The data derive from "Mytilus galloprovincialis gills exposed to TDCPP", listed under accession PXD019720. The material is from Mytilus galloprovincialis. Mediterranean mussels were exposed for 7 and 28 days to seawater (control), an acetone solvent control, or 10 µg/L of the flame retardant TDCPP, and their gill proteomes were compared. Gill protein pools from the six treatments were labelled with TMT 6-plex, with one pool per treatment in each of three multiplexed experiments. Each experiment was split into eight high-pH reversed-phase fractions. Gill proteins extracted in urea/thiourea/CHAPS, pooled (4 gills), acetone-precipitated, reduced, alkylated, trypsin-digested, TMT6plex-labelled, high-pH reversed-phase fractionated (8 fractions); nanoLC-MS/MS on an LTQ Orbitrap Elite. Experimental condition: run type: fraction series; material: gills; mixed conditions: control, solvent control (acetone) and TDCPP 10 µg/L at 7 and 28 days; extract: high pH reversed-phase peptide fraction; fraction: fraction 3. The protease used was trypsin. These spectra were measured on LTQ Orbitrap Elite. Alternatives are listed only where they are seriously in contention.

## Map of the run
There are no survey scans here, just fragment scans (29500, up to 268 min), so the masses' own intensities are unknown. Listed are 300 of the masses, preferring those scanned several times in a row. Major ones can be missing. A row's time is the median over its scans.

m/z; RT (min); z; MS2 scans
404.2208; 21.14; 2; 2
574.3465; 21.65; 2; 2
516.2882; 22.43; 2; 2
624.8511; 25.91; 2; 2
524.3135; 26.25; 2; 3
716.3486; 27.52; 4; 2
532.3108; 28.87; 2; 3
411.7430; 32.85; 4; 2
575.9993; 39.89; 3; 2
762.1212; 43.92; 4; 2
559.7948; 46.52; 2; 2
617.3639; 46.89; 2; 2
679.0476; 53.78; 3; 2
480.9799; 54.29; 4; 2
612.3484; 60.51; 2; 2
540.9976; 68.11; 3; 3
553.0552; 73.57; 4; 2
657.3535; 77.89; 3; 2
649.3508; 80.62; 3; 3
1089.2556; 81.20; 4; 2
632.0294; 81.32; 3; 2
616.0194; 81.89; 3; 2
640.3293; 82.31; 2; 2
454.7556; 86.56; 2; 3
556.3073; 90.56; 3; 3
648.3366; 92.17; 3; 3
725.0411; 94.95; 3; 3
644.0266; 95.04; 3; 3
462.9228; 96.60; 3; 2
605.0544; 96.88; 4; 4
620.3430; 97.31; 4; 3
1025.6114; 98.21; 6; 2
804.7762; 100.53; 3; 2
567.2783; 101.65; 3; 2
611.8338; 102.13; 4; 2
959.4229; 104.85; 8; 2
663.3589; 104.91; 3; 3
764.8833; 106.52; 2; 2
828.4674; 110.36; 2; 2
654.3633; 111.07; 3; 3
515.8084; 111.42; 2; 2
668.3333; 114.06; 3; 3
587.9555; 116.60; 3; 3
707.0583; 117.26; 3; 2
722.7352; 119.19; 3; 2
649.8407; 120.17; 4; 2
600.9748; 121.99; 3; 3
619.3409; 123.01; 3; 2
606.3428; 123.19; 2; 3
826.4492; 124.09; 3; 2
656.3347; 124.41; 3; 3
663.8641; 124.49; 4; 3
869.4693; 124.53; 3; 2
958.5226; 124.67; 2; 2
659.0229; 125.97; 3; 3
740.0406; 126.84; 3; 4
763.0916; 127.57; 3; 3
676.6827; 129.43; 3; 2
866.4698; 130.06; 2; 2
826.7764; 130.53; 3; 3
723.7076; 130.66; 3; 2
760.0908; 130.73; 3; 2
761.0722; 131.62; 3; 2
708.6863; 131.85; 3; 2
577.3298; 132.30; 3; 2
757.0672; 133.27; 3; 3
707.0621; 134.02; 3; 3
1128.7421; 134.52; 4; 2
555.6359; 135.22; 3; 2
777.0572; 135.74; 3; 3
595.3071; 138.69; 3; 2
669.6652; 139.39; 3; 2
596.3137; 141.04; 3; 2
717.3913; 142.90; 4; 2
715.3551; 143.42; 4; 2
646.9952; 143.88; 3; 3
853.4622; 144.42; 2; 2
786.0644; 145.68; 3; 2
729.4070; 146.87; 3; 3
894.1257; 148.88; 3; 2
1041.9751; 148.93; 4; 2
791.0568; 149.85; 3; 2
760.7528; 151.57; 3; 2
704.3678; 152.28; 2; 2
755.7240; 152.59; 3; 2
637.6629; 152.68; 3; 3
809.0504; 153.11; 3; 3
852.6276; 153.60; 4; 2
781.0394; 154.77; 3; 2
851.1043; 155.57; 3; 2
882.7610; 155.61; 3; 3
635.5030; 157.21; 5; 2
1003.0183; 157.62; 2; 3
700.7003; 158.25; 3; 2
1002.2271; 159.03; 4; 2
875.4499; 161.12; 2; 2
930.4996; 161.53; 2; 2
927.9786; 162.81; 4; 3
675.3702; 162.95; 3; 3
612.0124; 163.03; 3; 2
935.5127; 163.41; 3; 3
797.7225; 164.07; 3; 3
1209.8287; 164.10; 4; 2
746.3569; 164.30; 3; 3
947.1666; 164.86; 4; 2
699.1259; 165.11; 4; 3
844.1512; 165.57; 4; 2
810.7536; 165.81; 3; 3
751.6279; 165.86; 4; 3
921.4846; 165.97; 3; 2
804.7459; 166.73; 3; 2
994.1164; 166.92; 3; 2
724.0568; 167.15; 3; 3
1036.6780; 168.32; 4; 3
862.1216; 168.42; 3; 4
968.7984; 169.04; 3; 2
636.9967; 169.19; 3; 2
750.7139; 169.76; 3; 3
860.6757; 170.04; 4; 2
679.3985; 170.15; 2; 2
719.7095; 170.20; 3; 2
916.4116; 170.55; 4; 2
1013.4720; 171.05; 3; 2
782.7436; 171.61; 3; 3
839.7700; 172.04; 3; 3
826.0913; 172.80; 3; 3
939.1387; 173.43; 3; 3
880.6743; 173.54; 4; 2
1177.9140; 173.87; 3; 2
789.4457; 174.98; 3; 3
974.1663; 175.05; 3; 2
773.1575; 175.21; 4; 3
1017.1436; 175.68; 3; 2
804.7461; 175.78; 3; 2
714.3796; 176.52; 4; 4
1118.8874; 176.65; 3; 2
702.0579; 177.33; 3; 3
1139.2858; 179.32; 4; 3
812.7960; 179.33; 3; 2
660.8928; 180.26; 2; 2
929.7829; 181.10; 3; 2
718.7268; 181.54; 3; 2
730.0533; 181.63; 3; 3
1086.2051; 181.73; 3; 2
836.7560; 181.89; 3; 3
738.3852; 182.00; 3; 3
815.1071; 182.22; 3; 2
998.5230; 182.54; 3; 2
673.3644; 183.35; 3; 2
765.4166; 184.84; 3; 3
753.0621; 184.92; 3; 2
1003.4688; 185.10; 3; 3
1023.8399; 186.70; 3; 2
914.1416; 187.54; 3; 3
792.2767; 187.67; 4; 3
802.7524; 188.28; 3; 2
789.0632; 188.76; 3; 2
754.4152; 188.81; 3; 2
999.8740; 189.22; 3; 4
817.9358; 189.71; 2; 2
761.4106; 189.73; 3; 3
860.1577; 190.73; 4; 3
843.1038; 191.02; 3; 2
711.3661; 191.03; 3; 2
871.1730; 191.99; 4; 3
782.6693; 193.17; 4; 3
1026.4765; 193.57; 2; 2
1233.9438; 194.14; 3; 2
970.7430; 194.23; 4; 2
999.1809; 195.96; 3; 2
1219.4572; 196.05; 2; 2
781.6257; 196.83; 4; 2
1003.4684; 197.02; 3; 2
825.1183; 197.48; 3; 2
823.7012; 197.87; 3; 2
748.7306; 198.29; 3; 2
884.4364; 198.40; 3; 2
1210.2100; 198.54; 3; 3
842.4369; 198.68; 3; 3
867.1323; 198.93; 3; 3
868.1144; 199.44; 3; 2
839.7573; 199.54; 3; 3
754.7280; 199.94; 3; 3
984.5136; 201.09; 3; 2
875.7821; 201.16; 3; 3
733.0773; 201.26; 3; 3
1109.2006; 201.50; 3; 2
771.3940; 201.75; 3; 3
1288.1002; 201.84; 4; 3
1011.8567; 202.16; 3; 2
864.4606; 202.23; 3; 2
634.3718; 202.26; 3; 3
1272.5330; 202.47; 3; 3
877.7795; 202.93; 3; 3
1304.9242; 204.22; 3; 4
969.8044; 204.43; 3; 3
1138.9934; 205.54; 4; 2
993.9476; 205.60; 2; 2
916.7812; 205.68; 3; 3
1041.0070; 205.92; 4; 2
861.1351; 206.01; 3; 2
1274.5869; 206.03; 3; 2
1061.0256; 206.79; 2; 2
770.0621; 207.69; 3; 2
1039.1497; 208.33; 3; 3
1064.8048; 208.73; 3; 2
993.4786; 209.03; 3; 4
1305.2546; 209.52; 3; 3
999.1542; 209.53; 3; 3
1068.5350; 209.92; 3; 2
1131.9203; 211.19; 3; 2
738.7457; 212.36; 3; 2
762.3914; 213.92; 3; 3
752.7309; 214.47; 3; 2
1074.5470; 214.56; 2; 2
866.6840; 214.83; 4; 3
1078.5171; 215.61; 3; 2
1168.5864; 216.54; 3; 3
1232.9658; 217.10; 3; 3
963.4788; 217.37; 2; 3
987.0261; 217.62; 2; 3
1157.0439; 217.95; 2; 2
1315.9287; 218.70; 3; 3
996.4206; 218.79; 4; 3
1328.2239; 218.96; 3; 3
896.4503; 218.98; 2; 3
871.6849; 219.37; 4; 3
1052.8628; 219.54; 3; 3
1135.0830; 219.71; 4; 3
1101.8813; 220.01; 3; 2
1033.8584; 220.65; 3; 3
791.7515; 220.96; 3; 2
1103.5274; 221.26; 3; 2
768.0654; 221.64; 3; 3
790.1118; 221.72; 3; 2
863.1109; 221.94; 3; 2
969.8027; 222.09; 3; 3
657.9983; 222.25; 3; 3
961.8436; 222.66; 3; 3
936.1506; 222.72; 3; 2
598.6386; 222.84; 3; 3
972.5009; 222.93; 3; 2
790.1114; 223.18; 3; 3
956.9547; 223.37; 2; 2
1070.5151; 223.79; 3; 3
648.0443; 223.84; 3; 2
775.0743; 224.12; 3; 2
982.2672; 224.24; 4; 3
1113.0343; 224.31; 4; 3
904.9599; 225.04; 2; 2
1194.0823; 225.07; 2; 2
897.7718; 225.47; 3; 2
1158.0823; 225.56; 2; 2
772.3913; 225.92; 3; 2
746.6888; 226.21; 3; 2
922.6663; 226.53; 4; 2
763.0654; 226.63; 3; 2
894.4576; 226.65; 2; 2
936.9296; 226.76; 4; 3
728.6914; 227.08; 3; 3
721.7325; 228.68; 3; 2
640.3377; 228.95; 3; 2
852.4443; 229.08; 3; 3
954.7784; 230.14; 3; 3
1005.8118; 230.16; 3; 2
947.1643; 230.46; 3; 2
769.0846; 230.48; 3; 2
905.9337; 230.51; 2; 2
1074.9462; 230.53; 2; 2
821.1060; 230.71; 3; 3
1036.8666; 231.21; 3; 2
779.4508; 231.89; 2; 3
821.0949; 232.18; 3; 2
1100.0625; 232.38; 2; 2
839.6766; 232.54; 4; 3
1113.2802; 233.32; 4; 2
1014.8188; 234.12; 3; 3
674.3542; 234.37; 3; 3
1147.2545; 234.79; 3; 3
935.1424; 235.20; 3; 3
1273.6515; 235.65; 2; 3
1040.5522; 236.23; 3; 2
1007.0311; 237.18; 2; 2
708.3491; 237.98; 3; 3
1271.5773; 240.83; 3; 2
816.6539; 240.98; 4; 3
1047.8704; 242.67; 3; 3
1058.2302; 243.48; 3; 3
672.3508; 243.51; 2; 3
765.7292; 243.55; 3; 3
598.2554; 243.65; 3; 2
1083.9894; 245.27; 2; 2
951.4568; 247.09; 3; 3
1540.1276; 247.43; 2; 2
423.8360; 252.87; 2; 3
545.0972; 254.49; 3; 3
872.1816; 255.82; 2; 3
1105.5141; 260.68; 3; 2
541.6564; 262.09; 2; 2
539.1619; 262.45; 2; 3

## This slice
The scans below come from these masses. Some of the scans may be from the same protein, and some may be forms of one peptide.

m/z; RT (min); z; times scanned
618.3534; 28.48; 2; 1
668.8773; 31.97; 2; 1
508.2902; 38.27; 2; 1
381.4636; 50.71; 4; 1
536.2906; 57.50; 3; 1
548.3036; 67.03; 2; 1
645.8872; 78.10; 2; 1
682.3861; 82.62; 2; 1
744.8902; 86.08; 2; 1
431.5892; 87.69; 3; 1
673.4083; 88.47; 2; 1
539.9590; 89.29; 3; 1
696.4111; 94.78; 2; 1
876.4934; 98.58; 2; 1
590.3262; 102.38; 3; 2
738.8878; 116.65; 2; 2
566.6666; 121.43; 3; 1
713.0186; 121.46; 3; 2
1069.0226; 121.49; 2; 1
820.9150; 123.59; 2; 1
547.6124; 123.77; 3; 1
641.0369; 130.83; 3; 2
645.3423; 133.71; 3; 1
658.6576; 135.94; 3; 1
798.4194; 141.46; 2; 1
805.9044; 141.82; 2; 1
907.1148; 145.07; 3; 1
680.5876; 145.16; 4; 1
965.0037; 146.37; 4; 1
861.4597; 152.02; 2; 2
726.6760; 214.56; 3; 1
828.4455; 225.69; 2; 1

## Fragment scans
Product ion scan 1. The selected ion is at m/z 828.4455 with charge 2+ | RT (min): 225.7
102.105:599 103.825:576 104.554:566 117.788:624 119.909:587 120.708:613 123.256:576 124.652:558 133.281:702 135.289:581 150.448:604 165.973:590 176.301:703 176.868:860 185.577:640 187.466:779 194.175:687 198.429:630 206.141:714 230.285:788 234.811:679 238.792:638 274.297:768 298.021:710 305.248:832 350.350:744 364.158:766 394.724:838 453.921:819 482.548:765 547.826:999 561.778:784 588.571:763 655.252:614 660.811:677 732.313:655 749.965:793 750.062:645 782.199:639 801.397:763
Likeliest peptide: no peptide assigned

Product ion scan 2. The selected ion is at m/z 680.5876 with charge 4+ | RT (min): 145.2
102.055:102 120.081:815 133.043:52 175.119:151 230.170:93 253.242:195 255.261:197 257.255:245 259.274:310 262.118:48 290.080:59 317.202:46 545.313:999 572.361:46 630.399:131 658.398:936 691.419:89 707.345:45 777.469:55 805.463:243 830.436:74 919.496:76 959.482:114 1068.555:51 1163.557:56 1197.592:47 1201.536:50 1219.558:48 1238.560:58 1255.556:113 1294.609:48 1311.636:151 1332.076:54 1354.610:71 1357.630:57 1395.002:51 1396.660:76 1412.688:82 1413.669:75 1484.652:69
Likeliest peptide: [+229.1629]-SLDLFNC[+57.0215]EVTNEEEYK[+229.1629]DR (99%)
Interpreted peaks: 102.06 (immonium E) | 120.08 (immonium F) | 133.04 (immonium C(cam)) | 175.12 (y1) | 230.17 (cleaved tag) | 262.12 (int FN) | 290.08 (int C[+57.0215]E) | 317.20 (b1) | 545.31 (b3) | 630.40 (a4) | 658.40 (b4) | 777.47 (a5) | 805.46 (b5) | 1068.56 (y6) | 1197.59 (y7) | 1294.61 (y8-NH3) | 1311.64 (y8) | 1412.69 (y9)

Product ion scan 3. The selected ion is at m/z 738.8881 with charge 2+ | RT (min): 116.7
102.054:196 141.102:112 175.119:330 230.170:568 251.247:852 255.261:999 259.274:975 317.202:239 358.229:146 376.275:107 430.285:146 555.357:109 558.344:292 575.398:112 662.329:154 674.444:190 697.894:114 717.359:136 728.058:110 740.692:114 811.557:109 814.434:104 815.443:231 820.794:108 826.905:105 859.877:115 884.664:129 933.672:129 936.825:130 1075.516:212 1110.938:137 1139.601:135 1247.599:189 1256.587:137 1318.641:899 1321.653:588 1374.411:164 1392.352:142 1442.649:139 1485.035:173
Likeliest peptide: [+229.1629]-SLQQEMENLR (99%)
Interpreted peaks: 102.05 (immonium E) | 175.12 (y1) | 230.17 (cleaved tag) | 317.20 (b1) | 430.29 (b2) | 558.34 (b3) | 662.33 (y5) | 815.44 (b5) | 1075.52 (b7)

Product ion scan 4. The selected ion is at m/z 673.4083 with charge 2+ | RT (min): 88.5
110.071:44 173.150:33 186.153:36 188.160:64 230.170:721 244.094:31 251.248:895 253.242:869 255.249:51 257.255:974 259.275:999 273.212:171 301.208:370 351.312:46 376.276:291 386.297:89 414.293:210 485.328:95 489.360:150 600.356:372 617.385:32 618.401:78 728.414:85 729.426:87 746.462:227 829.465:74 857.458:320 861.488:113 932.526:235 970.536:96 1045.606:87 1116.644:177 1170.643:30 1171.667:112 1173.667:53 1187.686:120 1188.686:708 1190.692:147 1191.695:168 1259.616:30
Likeliest peptide: [+229.1629]-AIADQEIK[+229.1629] (99%)
Interpreted peaks: 230.17 (cleaved tag) | 273.21 (a1) | 301.21 (b1) | 376.28 (y1) | 386.30 (a2) | 414.29 (b2) | 485.33 (b3) | 489.36 (y2) | 600.36 (b4) | 618.40 (y3) | 728.41 (b5) | 746.46 (y4) | 829.47 (a6) | 857.46 (b6) | 861.49 (y5) | 932.53 (y6) | 970.54 (b7) | 1045.61 (y7)

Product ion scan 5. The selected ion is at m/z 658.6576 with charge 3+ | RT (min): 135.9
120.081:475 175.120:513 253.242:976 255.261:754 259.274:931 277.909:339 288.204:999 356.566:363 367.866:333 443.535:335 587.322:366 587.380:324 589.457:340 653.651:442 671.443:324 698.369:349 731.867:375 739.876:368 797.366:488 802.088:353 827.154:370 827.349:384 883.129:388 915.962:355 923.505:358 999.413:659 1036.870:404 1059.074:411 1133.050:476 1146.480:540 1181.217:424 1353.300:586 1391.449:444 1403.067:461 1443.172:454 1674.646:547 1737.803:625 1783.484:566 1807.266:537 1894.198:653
Likeliest peptide: [+229.1629]-EREALFSDFC[+57.0215]SDLR (75%); or another sequence or form (25%)
Interpreted peaks: 120.08 (immonium F) | 175.12 (y1) | 288.20 (y2) | 698.37 (b4-NH3) | 797.37 (y6) | 999.41 (y8) | 1146.48 (y9)

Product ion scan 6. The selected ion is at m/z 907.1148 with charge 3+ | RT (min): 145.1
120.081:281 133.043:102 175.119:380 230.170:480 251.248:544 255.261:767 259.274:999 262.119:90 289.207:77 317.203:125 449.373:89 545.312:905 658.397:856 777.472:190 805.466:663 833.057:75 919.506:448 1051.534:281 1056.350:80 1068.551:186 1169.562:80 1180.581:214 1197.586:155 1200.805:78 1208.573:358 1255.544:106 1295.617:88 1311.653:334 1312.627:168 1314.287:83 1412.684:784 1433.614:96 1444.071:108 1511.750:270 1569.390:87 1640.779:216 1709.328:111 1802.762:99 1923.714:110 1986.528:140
Same neutral mass as scan 2, in a different charge state and at about the same time. Recurring here: that scan's b1, b3, b4, b5, y1, y6, y7 and y9.
Likeliest peptide: [+229.1629]-SLDLFNC[+57.0215]EVTNEEEYK[+229.1629]DR (99%)
Interpreted peaks: 120.08 (immonium F) | 133.04 (immonium C(cam)) | 175.12 (y1) | 230.17 (cleaved tag) | 262.12 (int FN) | 289.21 (a1) | 317.20 (b1) | 545.31 (b3) | 658.40 (b4) | 777.47 (a5) | 805.47 (b5) | 919.51 (b6) | 1051.53 (y6-NH3) | 1068.55 (y6) | 1180.58 (y7-NH3) | 1197.59 (y7) | 1208.57 (b8) | 1412.68 (y9) | 1511.75 (y10) | 1640.78 (y11)

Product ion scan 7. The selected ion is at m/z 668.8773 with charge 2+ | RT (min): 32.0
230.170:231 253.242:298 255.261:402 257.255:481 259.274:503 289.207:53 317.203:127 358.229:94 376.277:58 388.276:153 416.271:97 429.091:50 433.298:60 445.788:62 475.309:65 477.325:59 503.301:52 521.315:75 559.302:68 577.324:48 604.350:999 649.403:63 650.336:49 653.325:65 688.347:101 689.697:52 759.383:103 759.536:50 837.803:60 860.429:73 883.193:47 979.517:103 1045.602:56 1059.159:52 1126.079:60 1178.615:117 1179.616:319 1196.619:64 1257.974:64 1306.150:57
Likeliest peptide: [+229.1629]-QSNEATTK[+229.1629] (90%)
Interpreted peaks: 230.17 (cleaved tag) | 358.23 (b1) | 376.28 (y1) | 477.33 (y2) | 559.30 (b3) | 649.40 (y4) | 688.35 (b4) | 759.38 (b5) | 860.43 (b6) | 979.52 (y7)

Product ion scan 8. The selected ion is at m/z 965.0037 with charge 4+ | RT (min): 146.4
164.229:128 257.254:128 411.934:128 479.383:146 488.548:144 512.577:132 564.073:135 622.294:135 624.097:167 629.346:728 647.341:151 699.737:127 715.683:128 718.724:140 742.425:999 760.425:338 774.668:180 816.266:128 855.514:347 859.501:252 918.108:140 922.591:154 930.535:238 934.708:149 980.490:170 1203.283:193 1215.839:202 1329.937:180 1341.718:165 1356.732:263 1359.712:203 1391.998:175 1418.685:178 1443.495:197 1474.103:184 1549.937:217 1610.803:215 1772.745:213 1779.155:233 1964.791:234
Likeliest peptide: [+229.1629]-AEAQIITQNDTEENK[+229.1629]ENNPSEIAVLSATVNR (90%)
Interpreted peaks: 629.35 (b4) | 647.34 (y6) | 742.43 (b5) | 760.43 (y7) | 855.51 (b6) | 859.50 (y8) | 930.54 (y9) | 1356.73 (y13)

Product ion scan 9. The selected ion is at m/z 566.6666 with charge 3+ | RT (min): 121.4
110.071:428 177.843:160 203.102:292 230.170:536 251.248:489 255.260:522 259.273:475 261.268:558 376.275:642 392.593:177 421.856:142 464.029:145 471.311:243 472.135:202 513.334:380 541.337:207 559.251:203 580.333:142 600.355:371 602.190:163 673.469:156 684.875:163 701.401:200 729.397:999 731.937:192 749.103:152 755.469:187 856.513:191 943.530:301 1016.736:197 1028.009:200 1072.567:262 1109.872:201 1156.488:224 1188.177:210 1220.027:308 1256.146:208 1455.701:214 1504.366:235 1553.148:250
Likeliest peptide: [+229.1629]-LQEELTELHK[+229.1629] (99%)
Interpreted peaks: 110.07 (immonium H) | 230.17 (cleaved tag) | 376.28 (y1) | 471.31 (b2) | 513.33 (y2) | 600.36 (b3) | 701.40 (a4) | 729.40 (b4) | 755.47 (y4) | 856.51 (y5) | 943.53 (b6) | 1072.57 (b7)

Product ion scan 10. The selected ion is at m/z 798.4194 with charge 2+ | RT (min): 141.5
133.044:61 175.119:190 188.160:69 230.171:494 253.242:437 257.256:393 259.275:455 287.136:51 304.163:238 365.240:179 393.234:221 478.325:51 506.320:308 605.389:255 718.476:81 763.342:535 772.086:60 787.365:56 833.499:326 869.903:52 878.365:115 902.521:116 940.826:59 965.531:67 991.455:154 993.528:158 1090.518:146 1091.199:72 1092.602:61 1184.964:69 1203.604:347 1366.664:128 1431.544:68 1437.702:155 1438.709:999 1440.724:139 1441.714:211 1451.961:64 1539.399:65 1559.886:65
Likeliest peptide: [+229.1629]-YLVLDC[+57.0215]VAEER (99%)
Interpreted peaks: 133.04 (immonium C(cam)) | 175.12 (y1) | 230.17 (cleaved tag) | 287.14 (y2-NH3) | 304.16 (y2) | 365.24 (a1) | 393.23 (b1) | 478.33 (a2) | 506.32 (b2) | 605.39 (b3) | 718.48 (b4) | 763.34 (y6) | 833.50 (b5) | 878.37 (y7) | 965.53 (a6) | 991.46 (y8) | 993.53 (b6) | 1090.52 (y9) | 1092.60 (b7) | 1203.60 (y10)

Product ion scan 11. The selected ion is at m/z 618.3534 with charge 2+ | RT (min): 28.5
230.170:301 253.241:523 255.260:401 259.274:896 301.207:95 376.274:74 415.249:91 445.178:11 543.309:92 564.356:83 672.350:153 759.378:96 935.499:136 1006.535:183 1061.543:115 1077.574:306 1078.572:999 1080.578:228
Likeliest peptide: [+229.1629]-ANQESTK[+229.1629] (99%)
Interpreted peaks: 230.17 (cleaved tag) | 301.21 (b1) | 376.27 (y1) | 415.25 (b2) | 543.31 (b3) | 564.36 (y3) | 672.35 (b4) | 759.38 (b5) | 935.50 (y6)

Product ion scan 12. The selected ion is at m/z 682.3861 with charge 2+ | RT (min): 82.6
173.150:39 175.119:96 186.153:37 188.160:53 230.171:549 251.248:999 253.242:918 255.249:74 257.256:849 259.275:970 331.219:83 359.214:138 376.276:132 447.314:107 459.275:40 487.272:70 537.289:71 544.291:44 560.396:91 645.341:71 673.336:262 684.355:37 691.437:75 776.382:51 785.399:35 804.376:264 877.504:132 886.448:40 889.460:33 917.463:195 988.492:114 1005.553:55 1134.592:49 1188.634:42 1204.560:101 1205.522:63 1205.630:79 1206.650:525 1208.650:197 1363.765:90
Likeliest peptide: [+229.1629]-EQGEMLAK[+229.1629] (99%)
Interpreted peaks: 230.17 (cleaved tag) | 331.22 (a1) | 359.21 (b1) | 376.28 (y1) | 447.31 (y2) | 459.28 (a2) | 487.27 (b2) | 544.29 (b3) | 560.40 (y3) | 645.34 (a4) | 673.34 (b4) | 691.44 (y4) | 776.38 (a5) | 804.38 (b5) | 877.50 (y6) | 889.46 (a6) | 917.46 (b6) | 988.49 (b7) | 1005.55 (y7) | 1363.77 (p)

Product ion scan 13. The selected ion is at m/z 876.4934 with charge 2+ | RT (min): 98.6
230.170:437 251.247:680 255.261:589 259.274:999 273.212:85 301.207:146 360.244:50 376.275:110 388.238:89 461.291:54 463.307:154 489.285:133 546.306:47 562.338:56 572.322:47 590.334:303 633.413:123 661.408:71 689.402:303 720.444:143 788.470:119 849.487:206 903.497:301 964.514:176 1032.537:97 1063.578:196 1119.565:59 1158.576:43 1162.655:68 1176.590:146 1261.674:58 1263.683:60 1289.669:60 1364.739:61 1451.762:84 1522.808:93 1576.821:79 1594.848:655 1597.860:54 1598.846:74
Likeliest peptide: [+229.1629]-ASTTVVDESGISK[+229.1629] (75%); or another sequence or form (25%)
Interpreted peaks: 230.17 (cleaved tag) | 273.21 (a1) | 301.21 (b1) | 360.24 (a2) | 376.28 (y1) | 388.24 (b2) | 461.29 (a3) | 463.31 (y2) | 489.29 (b3) | 562.34 (a4) | 572.32 (b4-H2O) | 590.33 (b4) | 633.41 (y4) | 661.41 (a5) | 689.40 (b5) | 720.44 (y5) | 788.47 (b6) | 849.49 (y6) | 903.50 (b7) | 964.51 (y7) | 1032.54 (b8) | 1063.58 (y8) | 1119.57 (b9) | 1158.58 (b10-H2O) | 1162.66 (y9) | 1176.59 (b10) | 1261.67 (a11) | 1289.67 (b11) | 1364.74 (y11)

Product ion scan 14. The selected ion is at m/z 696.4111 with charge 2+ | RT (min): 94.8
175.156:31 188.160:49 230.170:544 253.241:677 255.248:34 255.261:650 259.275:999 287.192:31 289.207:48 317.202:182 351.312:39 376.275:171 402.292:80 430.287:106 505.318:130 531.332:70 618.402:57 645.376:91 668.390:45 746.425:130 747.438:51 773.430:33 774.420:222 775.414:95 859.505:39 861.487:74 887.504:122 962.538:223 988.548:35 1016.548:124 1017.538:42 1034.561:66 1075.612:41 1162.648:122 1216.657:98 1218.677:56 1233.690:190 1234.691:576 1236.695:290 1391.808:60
Likeliest peptide: [+229.1629]-SITNEIEK[+229.1629] (99%)
Interpreted peaks: 230.17 (cleaved tag) | 289.21 (a1) | 317.20 (b1) | 376.28 (y1) | 402.29 (a2) | 430.29 (b2) | 505.32 (y2) | 531.33 (b3) | 618.40 (y3) | 645.38 (b4) | 746.43 (a5) | 747.44 (y4) | 774.42 (b5) | 859.51 (a6) | 861.49 (y5) | 887.50 (b6) | 962.54 (y6) | 988.55 (a7) | 1016.55 (b7) | 1075.61 (y7) | 1391.81 (p)

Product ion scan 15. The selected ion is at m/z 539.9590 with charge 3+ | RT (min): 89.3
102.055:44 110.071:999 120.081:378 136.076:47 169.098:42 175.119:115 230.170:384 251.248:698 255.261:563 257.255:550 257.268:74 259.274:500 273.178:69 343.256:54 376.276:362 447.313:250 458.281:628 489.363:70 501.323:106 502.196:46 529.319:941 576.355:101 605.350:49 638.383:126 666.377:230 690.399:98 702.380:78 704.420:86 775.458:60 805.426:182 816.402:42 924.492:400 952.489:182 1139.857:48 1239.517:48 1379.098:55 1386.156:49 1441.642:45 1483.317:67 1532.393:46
Likeliest peptide: [+229.1629]-LDAHFDNEAK[+229.1629] (99%)
Interpreted peaks: 102.06 (immonium E) | 110.07 (immonium H) | 120.08 (immonium F) | 230.17 (cleaved tag) | 343.26 (b1) | 376.28 (y1) | 447.31 (y2) | 458.28 (b2) | 501.32 (a3) | 529.32 (b3) | 576.36 (y3) | 638.38 (a4) | 666.38 (b4) | 690.40 (y4) | 805.43 (y5) | 952.49 (y6)

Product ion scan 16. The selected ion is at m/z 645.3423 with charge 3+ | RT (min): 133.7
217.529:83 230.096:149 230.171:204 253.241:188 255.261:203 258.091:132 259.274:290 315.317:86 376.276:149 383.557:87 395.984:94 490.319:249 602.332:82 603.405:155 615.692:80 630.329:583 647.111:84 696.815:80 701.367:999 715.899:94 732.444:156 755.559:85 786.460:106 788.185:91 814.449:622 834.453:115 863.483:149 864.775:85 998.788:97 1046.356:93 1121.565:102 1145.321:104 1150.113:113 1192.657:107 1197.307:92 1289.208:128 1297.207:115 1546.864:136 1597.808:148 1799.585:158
Likeliest peptide: [+229.1629]-AEAEALPC[+57.0215]MEINK[+229.1629] (99%)
Interpreted peaks: 230.10 (int PC[+57.0215]-CO) | 230.17 (cleaved tag) | 258.09 (int PC[+57.0215]) | 376.28 (y1) | 490.32 (y2) | 602.33 (a4) | 603.41 (y3) | 630.33 (b4) | 701.37 (b5) | 732.44 (y4) | 786.46 (a6) | 814.45 (b6) | 863.48 (y5)

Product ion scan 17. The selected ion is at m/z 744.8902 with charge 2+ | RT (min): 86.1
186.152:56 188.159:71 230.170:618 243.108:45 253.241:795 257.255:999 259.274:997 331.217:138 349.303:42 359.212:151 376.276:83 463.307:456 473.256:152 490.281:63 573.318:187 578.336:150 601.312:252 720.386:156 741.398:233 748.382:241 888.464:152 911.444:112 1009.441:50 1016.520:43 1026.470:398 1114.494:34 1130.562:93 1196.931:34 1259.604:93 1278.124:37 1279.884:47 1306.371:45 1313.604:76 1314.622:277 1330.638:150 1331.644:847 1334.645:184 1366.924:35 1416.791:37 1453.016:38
Likeliest peptide: [+229.1629]-ENQFYDSK[+229.1629] (99%)
Interpreted peaks: 230.17 (cleaved tag) | 331.22 (a1) | 359.21 (b1) | 376.28 (y1) | 463.31 (y2) | 473.26 (b2) | 573.32 (a3) | 578.34 (y3) | 601.31 (b3) | 720.39 (a4) | 741.40 (y4) | 748.38 (b4) | 888.46 (y5) | 911.44 (b5) | 1009.44 (b6-NH3) | 1016.52 (y6) | 1026.47 (b6) | 1130.56 (y7)

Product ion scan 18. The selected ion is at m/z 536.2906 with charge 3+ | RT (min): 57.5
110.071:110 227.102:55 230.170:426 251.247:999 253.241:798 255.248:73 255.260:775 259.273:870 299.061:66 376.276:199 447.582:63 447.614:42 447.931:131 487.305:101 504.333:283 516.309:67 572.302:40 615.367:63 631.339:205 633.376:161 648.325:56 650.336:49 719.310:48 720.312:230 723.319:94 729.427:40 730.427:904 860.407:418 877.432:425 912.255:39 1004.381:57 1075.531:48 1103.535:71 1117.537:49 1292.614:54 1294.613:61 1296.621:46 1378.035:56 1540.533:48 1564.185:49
Likeliest peptide: [+229.1629]-FRDNDPEQK[+229.1629] (99%)
Interpreted peaks: 230.17 (cleaved tag) | 376.28 (y1) | 487.31 (y2-NH3) | 504.33 (y2) | 516.31 (b2-NH3) | 615.37 (y3-H2O) | 631.34 (b3-NH3) | 633.38 (y3) | 730.43 (y4) | 860.41 (b5-NH3) | 877.43 (b5) | 1075.53 (a7) | 1103.54 (b7)

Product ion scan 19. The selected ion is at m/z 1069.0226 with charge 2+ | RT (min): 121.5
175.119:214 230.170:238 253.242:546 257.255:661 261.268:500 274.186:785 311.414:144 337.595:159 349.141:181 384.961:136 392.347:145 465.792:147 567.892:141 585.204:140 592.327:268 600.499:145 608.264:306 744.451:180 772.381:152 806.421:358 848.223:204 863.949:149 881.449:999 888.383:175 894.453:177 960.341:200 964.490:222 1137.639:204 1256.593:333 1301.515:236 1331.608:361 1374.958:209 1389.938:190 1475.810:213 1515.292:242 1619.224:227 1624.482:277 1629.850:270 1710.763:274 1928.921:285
Likeliest peptide: [+229.1629]-GFTGVDSAYEPPSNPDVR (90%)
Interpreted peaks: 175.12 (y1) | 230.17 (cleaved tag) | 274.19 (y2) | 592.33 (b4) | 608.26 (int PPSNPD) | 806.42 (b6) | 881.45 (y8) | 964.49 (b8) | 1256.59 (b10) | 1331.61 (y12)

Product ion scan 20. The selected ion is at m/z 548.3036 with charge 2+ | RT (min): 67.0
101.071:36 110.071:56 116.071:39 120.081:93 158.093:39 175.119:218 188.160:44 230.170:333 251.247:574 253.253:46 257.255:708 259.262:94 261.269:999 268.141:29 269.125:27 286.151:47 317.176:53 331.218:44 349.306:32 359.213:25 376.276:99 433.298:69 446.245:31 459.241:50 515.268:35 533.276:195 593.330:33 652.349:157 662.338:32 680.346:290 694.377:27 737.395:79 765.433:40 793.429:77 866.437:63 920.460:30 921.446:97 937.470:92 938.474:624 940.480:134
Likeliest peptide: [+229.1629]-ESSFIQR (99%)
Interpreted peaks: 101.07 (immonium Q) | 120.08 (immonium F) | 158.09 (y1-NH3) | 175.12 (y1) | 230.17 (cleaved tag) | 286.15 (y2-NH3) | 317.18 (y5-NH3 2+) | 331.22 (a1) | 359.21 (b1) | 446.25 (b2) | 515.27 (b3-H2O) | 533.28 (b3) | 652.35 (a4) | 662.34 (b4-H2O) | 680.35 (b4) | 737.40 (y6) | 765.43 (a5) | 793.43 (b5)

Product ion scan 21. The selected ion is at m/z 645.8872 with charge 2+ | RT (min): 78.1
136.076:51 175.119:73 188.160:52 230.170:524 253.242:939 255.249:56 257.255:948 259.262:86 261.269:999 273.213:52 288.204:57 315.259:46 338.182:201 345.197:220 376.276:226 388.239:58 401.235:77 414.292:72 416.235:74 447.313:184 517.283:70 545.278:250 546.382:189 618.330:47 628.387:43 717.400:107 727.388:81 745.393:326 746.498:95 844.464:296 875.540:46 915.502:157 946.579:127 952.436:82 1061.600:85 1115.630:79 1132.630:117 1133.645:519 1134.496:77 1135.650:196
Likeliest peptide: [+229.1629]-DAETVVAK[+229.1629] (99%)
Interpreted peaks: 230.17 (cleaved tag) | 345.20 (b1) | 376.28 (y1) | 388.24 (a2) | 416.24 (b2) | 447.31 (y2) | 517.28 (a3) | 545.28 (b3) | 546.38 (y3) | 717.40 (a5) | 727.39 (b5-H2O) | 745.39 (b5) | 746.50 (y5) | 844.46 (b6) | 875.54 (y6) | 915.50 (b7) | 946.58 (y7)

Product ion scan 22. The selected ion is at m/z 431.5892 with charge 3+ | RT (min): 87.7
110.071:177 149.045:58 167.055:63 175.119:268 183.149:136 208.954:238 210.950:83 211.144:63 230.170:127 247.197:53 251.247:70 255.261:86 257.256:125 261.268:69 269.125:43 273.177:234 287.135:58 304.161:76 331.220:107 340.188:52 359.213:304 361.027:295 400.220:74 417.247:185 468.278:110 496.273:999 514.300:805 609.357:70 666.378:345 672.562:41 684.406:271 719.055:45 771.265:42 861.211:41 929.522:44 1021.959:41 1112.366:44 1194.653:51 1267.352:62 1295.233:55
Likeliest peptide: unassigned

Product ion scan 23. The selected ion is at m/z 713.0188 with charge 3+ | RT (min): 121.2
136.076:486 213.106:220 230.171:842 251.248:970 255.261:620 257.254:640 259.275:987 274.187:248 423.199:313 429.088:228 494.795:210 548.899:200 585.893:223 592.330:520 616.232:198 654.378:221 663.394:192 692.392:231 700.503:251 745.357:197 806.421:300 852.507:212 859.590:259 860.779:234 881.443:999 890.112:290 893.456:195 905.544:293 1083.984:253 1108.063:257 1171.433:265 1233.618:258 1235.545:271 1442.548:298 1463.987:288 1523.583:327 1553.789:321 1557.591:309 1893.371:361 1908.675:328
The same neutral mass as scan 19, in a different charge state and at about the same time. Recurring here: scan 19's b4, b6, y2 and y8.
Likeliest peptide: [+229.1629]-GFTGVDSAYEPPSNPDVR (90%)
Interpreted peaks: 136.08 (immonium Y) | 230.17 (cleaved tag) | 274.19 (y2) | 592.33 (b4) | 806.42 (b6) | 881.44 (y8) | 893.46 (b7)

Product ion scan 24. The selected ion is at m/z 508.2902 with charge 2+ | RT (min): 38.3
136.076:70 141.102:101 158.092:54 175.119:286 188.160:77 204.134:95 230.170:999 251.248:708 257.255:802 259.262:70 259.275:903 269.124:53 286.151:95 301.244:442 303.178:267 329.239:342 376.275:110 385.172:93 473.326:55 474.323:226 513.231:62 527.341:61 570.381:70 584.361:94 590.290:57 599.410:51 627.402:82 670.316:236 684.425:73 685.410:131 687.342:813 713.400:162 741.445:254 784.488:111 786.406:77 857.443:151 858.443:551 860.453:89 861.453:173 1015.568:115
Likeliest peptide: [+229.1629]-VPTGEQR (99%)
Interpreted peaks: 158.09 (y1-NH3) | 175.12 (y1) | 230.17 (cleaved tag) | 286.15 (y2-NH3) | 301.24 (a1) | 303.18 (y2) | 329.24 (b1) | 385.17 (int PTGE) | 513.23 (int PTGEQ) | 527.34 (b3) | 584.36 (b4) | 590.29 (y5) | 670.32 (y6-NH3) | 685.41 (a5) | 687.34 (y6) | 713.40 (b5) | 1015.57 (p)

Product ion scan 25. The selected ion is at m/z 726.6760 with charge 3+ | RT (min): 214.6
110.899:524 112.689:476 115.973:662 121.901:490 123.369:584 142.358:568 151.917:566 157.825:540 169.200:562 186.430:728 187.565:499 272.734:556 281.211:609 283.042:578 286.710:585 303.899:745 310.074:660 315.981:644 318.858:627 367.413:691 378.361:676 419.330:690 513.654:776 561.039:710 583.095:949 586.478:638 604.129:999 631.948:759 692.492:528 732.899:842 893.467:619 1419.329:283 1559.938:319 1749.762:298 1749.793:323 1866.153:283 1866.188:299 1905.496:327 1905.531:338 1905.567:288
Likeliest peptide: [+229.1629]-C[+57.0215]PYRSMTC[+57.0215]DIC[+57.0215]EK[+229.1629] (60%); or another sequence or form (40%)
Interpreted peaks: 893.47 (b5)

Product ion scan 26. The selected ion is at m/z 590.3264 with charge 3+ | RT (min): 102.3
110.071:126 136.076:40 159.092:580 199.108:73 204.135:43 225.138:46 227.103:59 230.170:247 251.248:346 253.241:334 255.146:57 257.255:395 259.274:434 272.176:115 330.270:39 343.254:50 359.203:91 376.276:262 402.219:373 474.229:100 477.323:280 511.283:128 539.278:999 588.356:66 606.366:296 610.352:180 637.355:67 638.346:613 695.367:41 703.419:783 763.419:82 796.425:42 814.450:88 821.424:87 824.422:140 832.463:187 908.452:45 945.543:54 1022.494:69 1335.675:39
Likeliest peptide: [+229.1629]-GDHVWLEPETK[+229.1629] (99%)
Interpreted peaks: 110.07 (immonium H) | 159.09 (immonium W) | 199.11 (int EP-CO) | 227.10 (int EP) | 230.17 (cleaved tag) | 376.28 (y1) | 402.22 (b2) | 477.32 (y2) | 511.28 (a3) | 539.28 (b3) | 588.36 (y3-H2O) | 606.37 (y3) | 610.35 (a4) | 638.35 (b4) | 703.42 (y4) | 796.43 (a5) | 814.45 (y5-H2O) | 824.42 (b5) | 832.46 (y5) | 945.54 (y6)

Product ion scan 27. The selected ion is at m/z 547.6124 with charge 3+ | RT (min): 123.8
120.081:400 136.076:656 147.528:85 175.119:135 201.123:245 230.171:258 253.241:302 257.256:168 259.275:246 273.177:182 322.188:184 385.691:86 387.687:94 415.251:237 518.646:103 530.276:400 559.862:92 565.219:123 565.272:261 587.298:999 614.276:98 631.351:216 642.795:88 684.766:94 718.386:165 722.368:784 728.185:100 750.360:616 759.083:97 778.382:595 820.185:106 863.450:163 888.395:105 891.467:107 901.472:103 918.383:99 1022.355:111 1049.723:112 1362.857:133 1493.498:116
Likeliest peptide: [+229.1629]-ANDGYLNVNEFR (99%)
Interpreted peaks: 120.08 (immonium F) | 136.08 (immonium Y) | 175.12 (y1) | 230.17 (cleaved tag) | 322.19 (y2) | 415.25 (b2) | 530.28 (b3) | 565.27 (y4) | 587.30 (b4) | 722.37 (a5) | 750.36 (b5) | 778.38 (y6) | 863.45 (b6) | 891.47 (y7)

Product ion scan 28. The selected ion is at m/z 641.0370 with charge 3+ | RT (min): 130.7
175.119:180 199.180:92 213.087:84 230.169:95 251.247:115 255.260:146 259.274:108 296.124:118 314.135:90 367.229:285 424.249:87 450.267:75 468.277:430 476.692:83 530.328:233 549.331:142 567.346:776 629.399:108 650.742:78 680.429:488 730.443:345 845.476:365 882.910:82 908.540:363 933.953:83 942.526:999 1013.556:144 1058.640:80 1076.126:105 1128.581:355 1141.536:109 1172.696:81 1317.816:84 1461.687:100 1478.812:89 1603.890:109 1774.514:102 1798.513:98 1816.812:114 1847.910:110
Likeliest peptide: [+229.1629]-HTVILDAPDTVLIER (99%)
Interpreted peaks: 175.12 (y1) | 213.09 (int PD) | 230.17 (cleaved tag) | 296.12 (int PDT-H2O) | 314.14 (int PDT) | 367.23 (b1) | 450.27 (b2-H2O) | 468.28 (b2) | 530.33 (y4) | 549.33 (b3-H2O) | 567.35 (b3) | 629.40 (y5) | 680.43 (b4) | 730.44 (y6) | 845.48 (y7) | 908.54 (b6) | 942.53 (y8) | 1013.56 (y9) | 1128.58 (y10)

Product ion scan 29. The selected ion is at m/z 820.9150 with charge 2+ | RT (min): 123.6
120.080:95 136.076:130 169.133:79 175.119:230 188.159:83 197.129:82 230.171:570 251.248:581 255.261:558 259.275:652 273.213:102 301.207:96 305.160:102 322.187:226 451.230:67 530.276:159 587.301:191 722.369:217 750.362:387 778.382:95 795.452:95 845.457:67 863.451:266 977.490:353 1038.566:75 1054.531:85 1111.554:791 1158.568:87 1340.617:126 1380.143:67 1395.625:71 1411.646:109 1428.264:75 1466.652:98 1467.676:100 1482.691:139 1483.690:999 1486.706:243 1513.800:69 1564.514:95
Same neutral mass as scan 27, in a different charge state and at about the same time. Recurring here: that scan's b3, b4, b5, b6, y1, y2 and y6.
Likeliest peptide: [+229.1629]-ANDGYLNVNEFR (99%)
Interpreted peaks: 120.08 (immonium F) | 136.08 (immonium Y) | 175.12 (y1) | 230.17 (cleaved tag) | 273.21 (a1) | 301.21 (b1) | 305.16 (y2-NH3) | 322.19 (y2) | 451.23 (y3) | 530.28 (b3) | 587.30 (b4) | 722.37 (a5) | 750.36 (b5) | 778.38 (y6) | 863.45 (b6) | 977.49 (b7) | 1054.53 (y8) | 1111.55 (y9) | 1340.62 (y11)

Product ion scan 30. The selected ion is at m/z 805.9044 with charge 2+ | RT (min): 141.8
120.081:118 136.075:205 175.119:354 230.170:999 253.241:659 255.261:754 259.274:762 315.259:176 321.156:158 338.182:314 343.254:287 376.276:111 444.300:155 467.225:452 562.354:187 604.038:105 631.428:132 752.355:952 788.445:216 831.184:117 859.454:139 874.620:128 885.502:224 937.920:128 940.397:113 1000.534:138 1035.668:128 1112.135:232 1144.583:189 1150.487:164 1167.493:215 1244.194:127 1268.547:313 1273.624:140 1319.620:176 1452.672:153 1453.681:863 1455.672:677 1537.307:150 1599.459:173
Likeliest peptide: [+229.1629]-ITWNDGLDEYR (99%)
Interpreted peaks: 136.08 (immonium Y) | 175.12 (y1) | 230.17 (cleaved tag) | 315.26 (a1) | 321.16 (y2-NH3) | 338.18 (y2) | 343.25 (b1) | 444.30 (b2) | 467.23 (y3) | 752.36 (y6) | 859.45 (b5) | 1144.58 (b8) | 1150.49 (y9-NH3) | 1167.49 (y9) | 1268.55 (y10) | 1273.62 (b9)

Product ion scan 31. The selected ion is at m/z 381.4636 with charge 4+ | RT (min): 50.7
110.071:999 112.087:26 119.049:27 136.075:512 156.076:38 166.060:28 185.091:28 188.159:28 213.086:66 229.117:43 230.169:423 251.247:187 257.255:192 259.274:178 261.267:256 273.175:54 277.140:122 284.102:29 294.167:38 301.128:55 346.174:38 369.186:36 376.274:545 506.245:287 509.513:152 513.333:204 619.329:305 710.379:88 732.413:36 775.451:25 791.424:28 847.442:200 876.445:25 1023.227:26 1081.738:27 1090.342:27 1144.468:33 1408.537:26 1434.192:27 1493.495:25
Likeliest peptide: HRPDLIDYHK[+229.1629] (99%)
Interpreted peaks: 110.07 (immonium H) | 112.09 (immonium R-NH3) | 136.08 (immonium Y) | 185.09 (int PD-CO) | 213.09 (int PD) | 229.12 (int DL) | 230.17 (cleaved tag) | 277.14 (b2-NH3) | 294.17 (b2) | 301.13 (int YH) | 369.19 (int RPD) | 376.27 (y1) | 506.25 (b4) | 513.33 (y2) | 619.33 (b5) | 732.41 (b6) | 791.42 (y4) | 847.44 (b7)

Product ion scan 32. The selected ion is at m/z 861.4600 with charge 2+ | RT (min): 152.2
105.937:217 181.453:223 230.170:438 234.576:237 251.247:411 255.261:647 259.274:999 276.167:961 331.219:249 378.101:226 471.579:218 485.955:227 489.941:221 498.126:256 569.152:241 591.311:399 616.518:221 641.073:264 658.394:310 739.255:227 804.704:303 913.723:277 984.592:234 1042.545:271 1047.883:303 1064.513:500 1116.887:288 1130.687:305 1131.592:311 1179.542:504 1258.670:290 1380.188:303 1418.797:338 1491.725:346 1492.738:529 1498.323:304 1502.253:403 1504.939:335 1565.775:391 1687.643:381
Likeliest peptide: [+229.1629]-TVLDTVTGDLSDTR (90%)
Interpreted peaks: 230.17 (cleaved tag) | 276.17 (y2) | 331.22 (b1) | 591.31 (y5) | 658.39 (b4) | 1064.51 (y10) | 1131.59 (b9) | 1179.54 (y11)

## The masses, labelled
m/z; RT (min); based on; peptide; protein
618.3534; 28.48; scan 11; [+229.1629]-ANQESTK[+229.1629]; protein-glutamine gamma-glutamyltransferase (A0A8B6HHP6)
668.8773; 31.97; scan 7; [+229.1629]-QSNEATTK[+229.1629]; Uncharacterized protein (A0A8B6E769)
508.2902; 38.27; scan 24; [+229.1629]-VPTGEQR; Splicing factor 3B subunit 3 (A0A8B6HHU2)
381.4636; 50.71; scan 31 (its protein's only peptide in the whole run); HRPDLIDYHK[+229.1629]; Calponin-homology (CH) domain-containing protein (A0A8B6EA34) (rests on one peptide)
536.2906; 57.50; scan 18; [+229.1629]-FRDNDPEQK[+229.1629]; EF-hand domain-containing protein (A0A8B6BEK1)
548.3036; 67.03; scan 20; [+229.1629]-ESSFIQR; General vesicular transport factor p115 (A0A8B6BYG9)
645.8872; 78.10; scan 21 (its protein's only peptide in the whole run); [+229.1629]-DAETVVAK[+229.1629]; Protein kinase domain-containing protein (A0A8B6GFR8) (rests on one peptide)
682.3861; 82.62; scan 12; [+229.1629]-EQGEMLAK[+229.1629]; Adenylate kinase (A0A8B6H7L7)
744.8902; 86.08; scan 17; [+229.1629]-ENQFYDSK[+229.1629]; Clathrin heavy chain (A0A8B6GYC9)
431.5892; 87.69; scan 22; no label; -
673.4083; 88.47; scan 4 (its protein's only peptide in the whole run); [+229.1629]-AIADQEIK[+229.1629]; Beta'-coat protein (A0A8B6CNW7) (rests on one peptide)
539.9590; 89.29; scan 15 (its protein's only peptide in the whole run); [+229.1629]-LDAHFDNEAK[+229.1629]; CRAL-TRIO domain-containing protein (A0A8B6CI64) (rests on one peptide)
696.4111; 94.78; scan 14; [+229.1629]-SITNEIEK[+229.1629]; Transglutaminase-like domain-containing protein (A0A8B6H439)
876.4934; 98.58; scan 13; [+229.1629]-ASTTVVDESGISK[+229.1629] (uncertain); -
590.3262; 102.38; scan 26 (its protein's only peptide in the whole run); [+229.1629]-GDHVWLEPETK[+229.1629]; Myosin VII (A0A8B6H951) (rests on one peptide)
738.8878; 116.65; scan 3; [+229.1629]-SLQQEMENLR; General vesicular transport factor p115 (A0A8B6BYG9)
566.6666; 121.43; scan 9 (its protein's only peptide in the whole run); [+229.1629]-LQEELTELHK[+229.1629]; Autophagy-related protein 16, animal type (A0A8B6HFU1) (rests on one peptide)
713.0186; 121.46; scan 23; [+229.1629]-GFTGVDSAYEPPSNPDVR; 3'-phosphoadenosine 5'-phosphosulfate synthase (A0A8B6E9E5)
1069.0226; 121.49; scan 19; [+229.1629]-GFTGVDSAYEPPSNPDVR; 3'-phosphoadenosine 5'-phosphosulfate synthase (A0A8B6E9E5)
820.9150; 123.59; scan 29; [+229.1629]-ANDGYLNVNEFR; EF-hand domain-containing protein (A0A8B6BEK1)
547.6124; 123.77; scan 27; [+229.1629]-ANDGYLNVNEFR; EF-hand domain-containing protein (A0A8B6BEK1)
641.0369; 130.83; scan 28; [+229.1629]-HTVILDAPDTVLIER; Adenylate kinase (A0A8B6H7L7)
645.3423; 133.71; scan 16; [+229.1629]-AEAEALPC[+57.0215]MEINK[+229.1629]; 3'-phosphoadenosine 5'-phosphosulfate synthase (A0A8B6E9E5)
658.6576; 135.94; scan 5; [+229.1629]-EREALFSDFC[+57.0215]SDLR (uncertain); Transcription elongation regulator 1 (A0A8B6FQY8), if the peptide is right
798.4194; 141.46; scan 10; [+229.1629]-YLVLDC[+57.0215]VAEER; Transcription elongation regulator 1 (A0A8B6FQY8)
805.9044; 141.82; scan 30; [+229.1629]-ITWNDGLDEYR; 3'-phosphoadenosine 5'-phosphosulfate synthase (A0A8B6E9E5)
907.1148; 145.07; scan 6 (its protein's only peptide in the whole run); [+229.1629]-SLDLFNC[+57.0215]EVTNEEEYK[+229.1629]DR; Acidic leucine-rich nuclear phosphoprotein 32 family member A/C/D (A0A8B6EAG8) (rests on one peptide)
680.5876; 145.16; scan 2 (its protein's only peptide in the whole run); [+229.1629]-SLDLFNC[+57.0215]EVTNEEEYK[+229.1629]DR; Acidic leucine-rich nuclear phosphoprotein 32 family member A/C/D (A0A8B6EAG8) (rests on one peptide)
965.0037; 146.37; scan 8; [+229.1629]-AEAQIITQNDTEENK[+229.1629]ENNPSEIAVLSATVNR; General vesicular transport factor p115 (A0A8B6BYG9)
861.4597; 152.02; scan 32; [+229.1629]-TVLDTVTGDLSDTR; Splicing factor 3B subunit 3 (A0A8B6HHU2)
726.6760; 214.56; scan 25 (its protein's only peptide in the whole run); [+229.1629]-C[+57.0215]PYRSMTC[+57.0215]DIC[+57.0215]EK[+229.1629] (uncertain); TRAF-type domain-containing protein (A0A8B6BVI3), if the peptide is right (rests on one peptide)
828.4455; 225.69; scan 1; no label; -

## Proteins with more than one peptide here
- Scans 3, 8 and 20: 3 peptides of General vesicular transport factor p115 (MGAL_10B080518, A0A8B6BYG9). These scans cover residues 252-258, 727-736 and 756-786 of its 947 residues.
- Scans 12 and 28: 2 peptides of Adenylate kinase (MGAL_10B092028, A0A8B6H7L7). These scans cover residues 160-174 and 360-367 of its 479 residues.
- Scans 16, 19, 23 and 30: 3 peptides of 3'-phosphoadenosine 5'-phosphosulfate synthase (MGAL_10B045883, A0A8B6E9E5). These scans cover residues 173-190, 238-250 and 376-386 of its 612 residues.
- Scans 18, 27 and 29: 2 peptides of EF-hand domain-containing protein (MGAL_10B044847, A0A8B6BEK1). These scans cover residues 166-174 and 886-897 of its 948 residues.
- Scans 24 and 32: 2 peptides of Splicing factor 3B subunit 3 (MGAL_10B030098, A0A8B6HHU2). These scans cover residues 462-468 and 544-557 of its 1070 residues.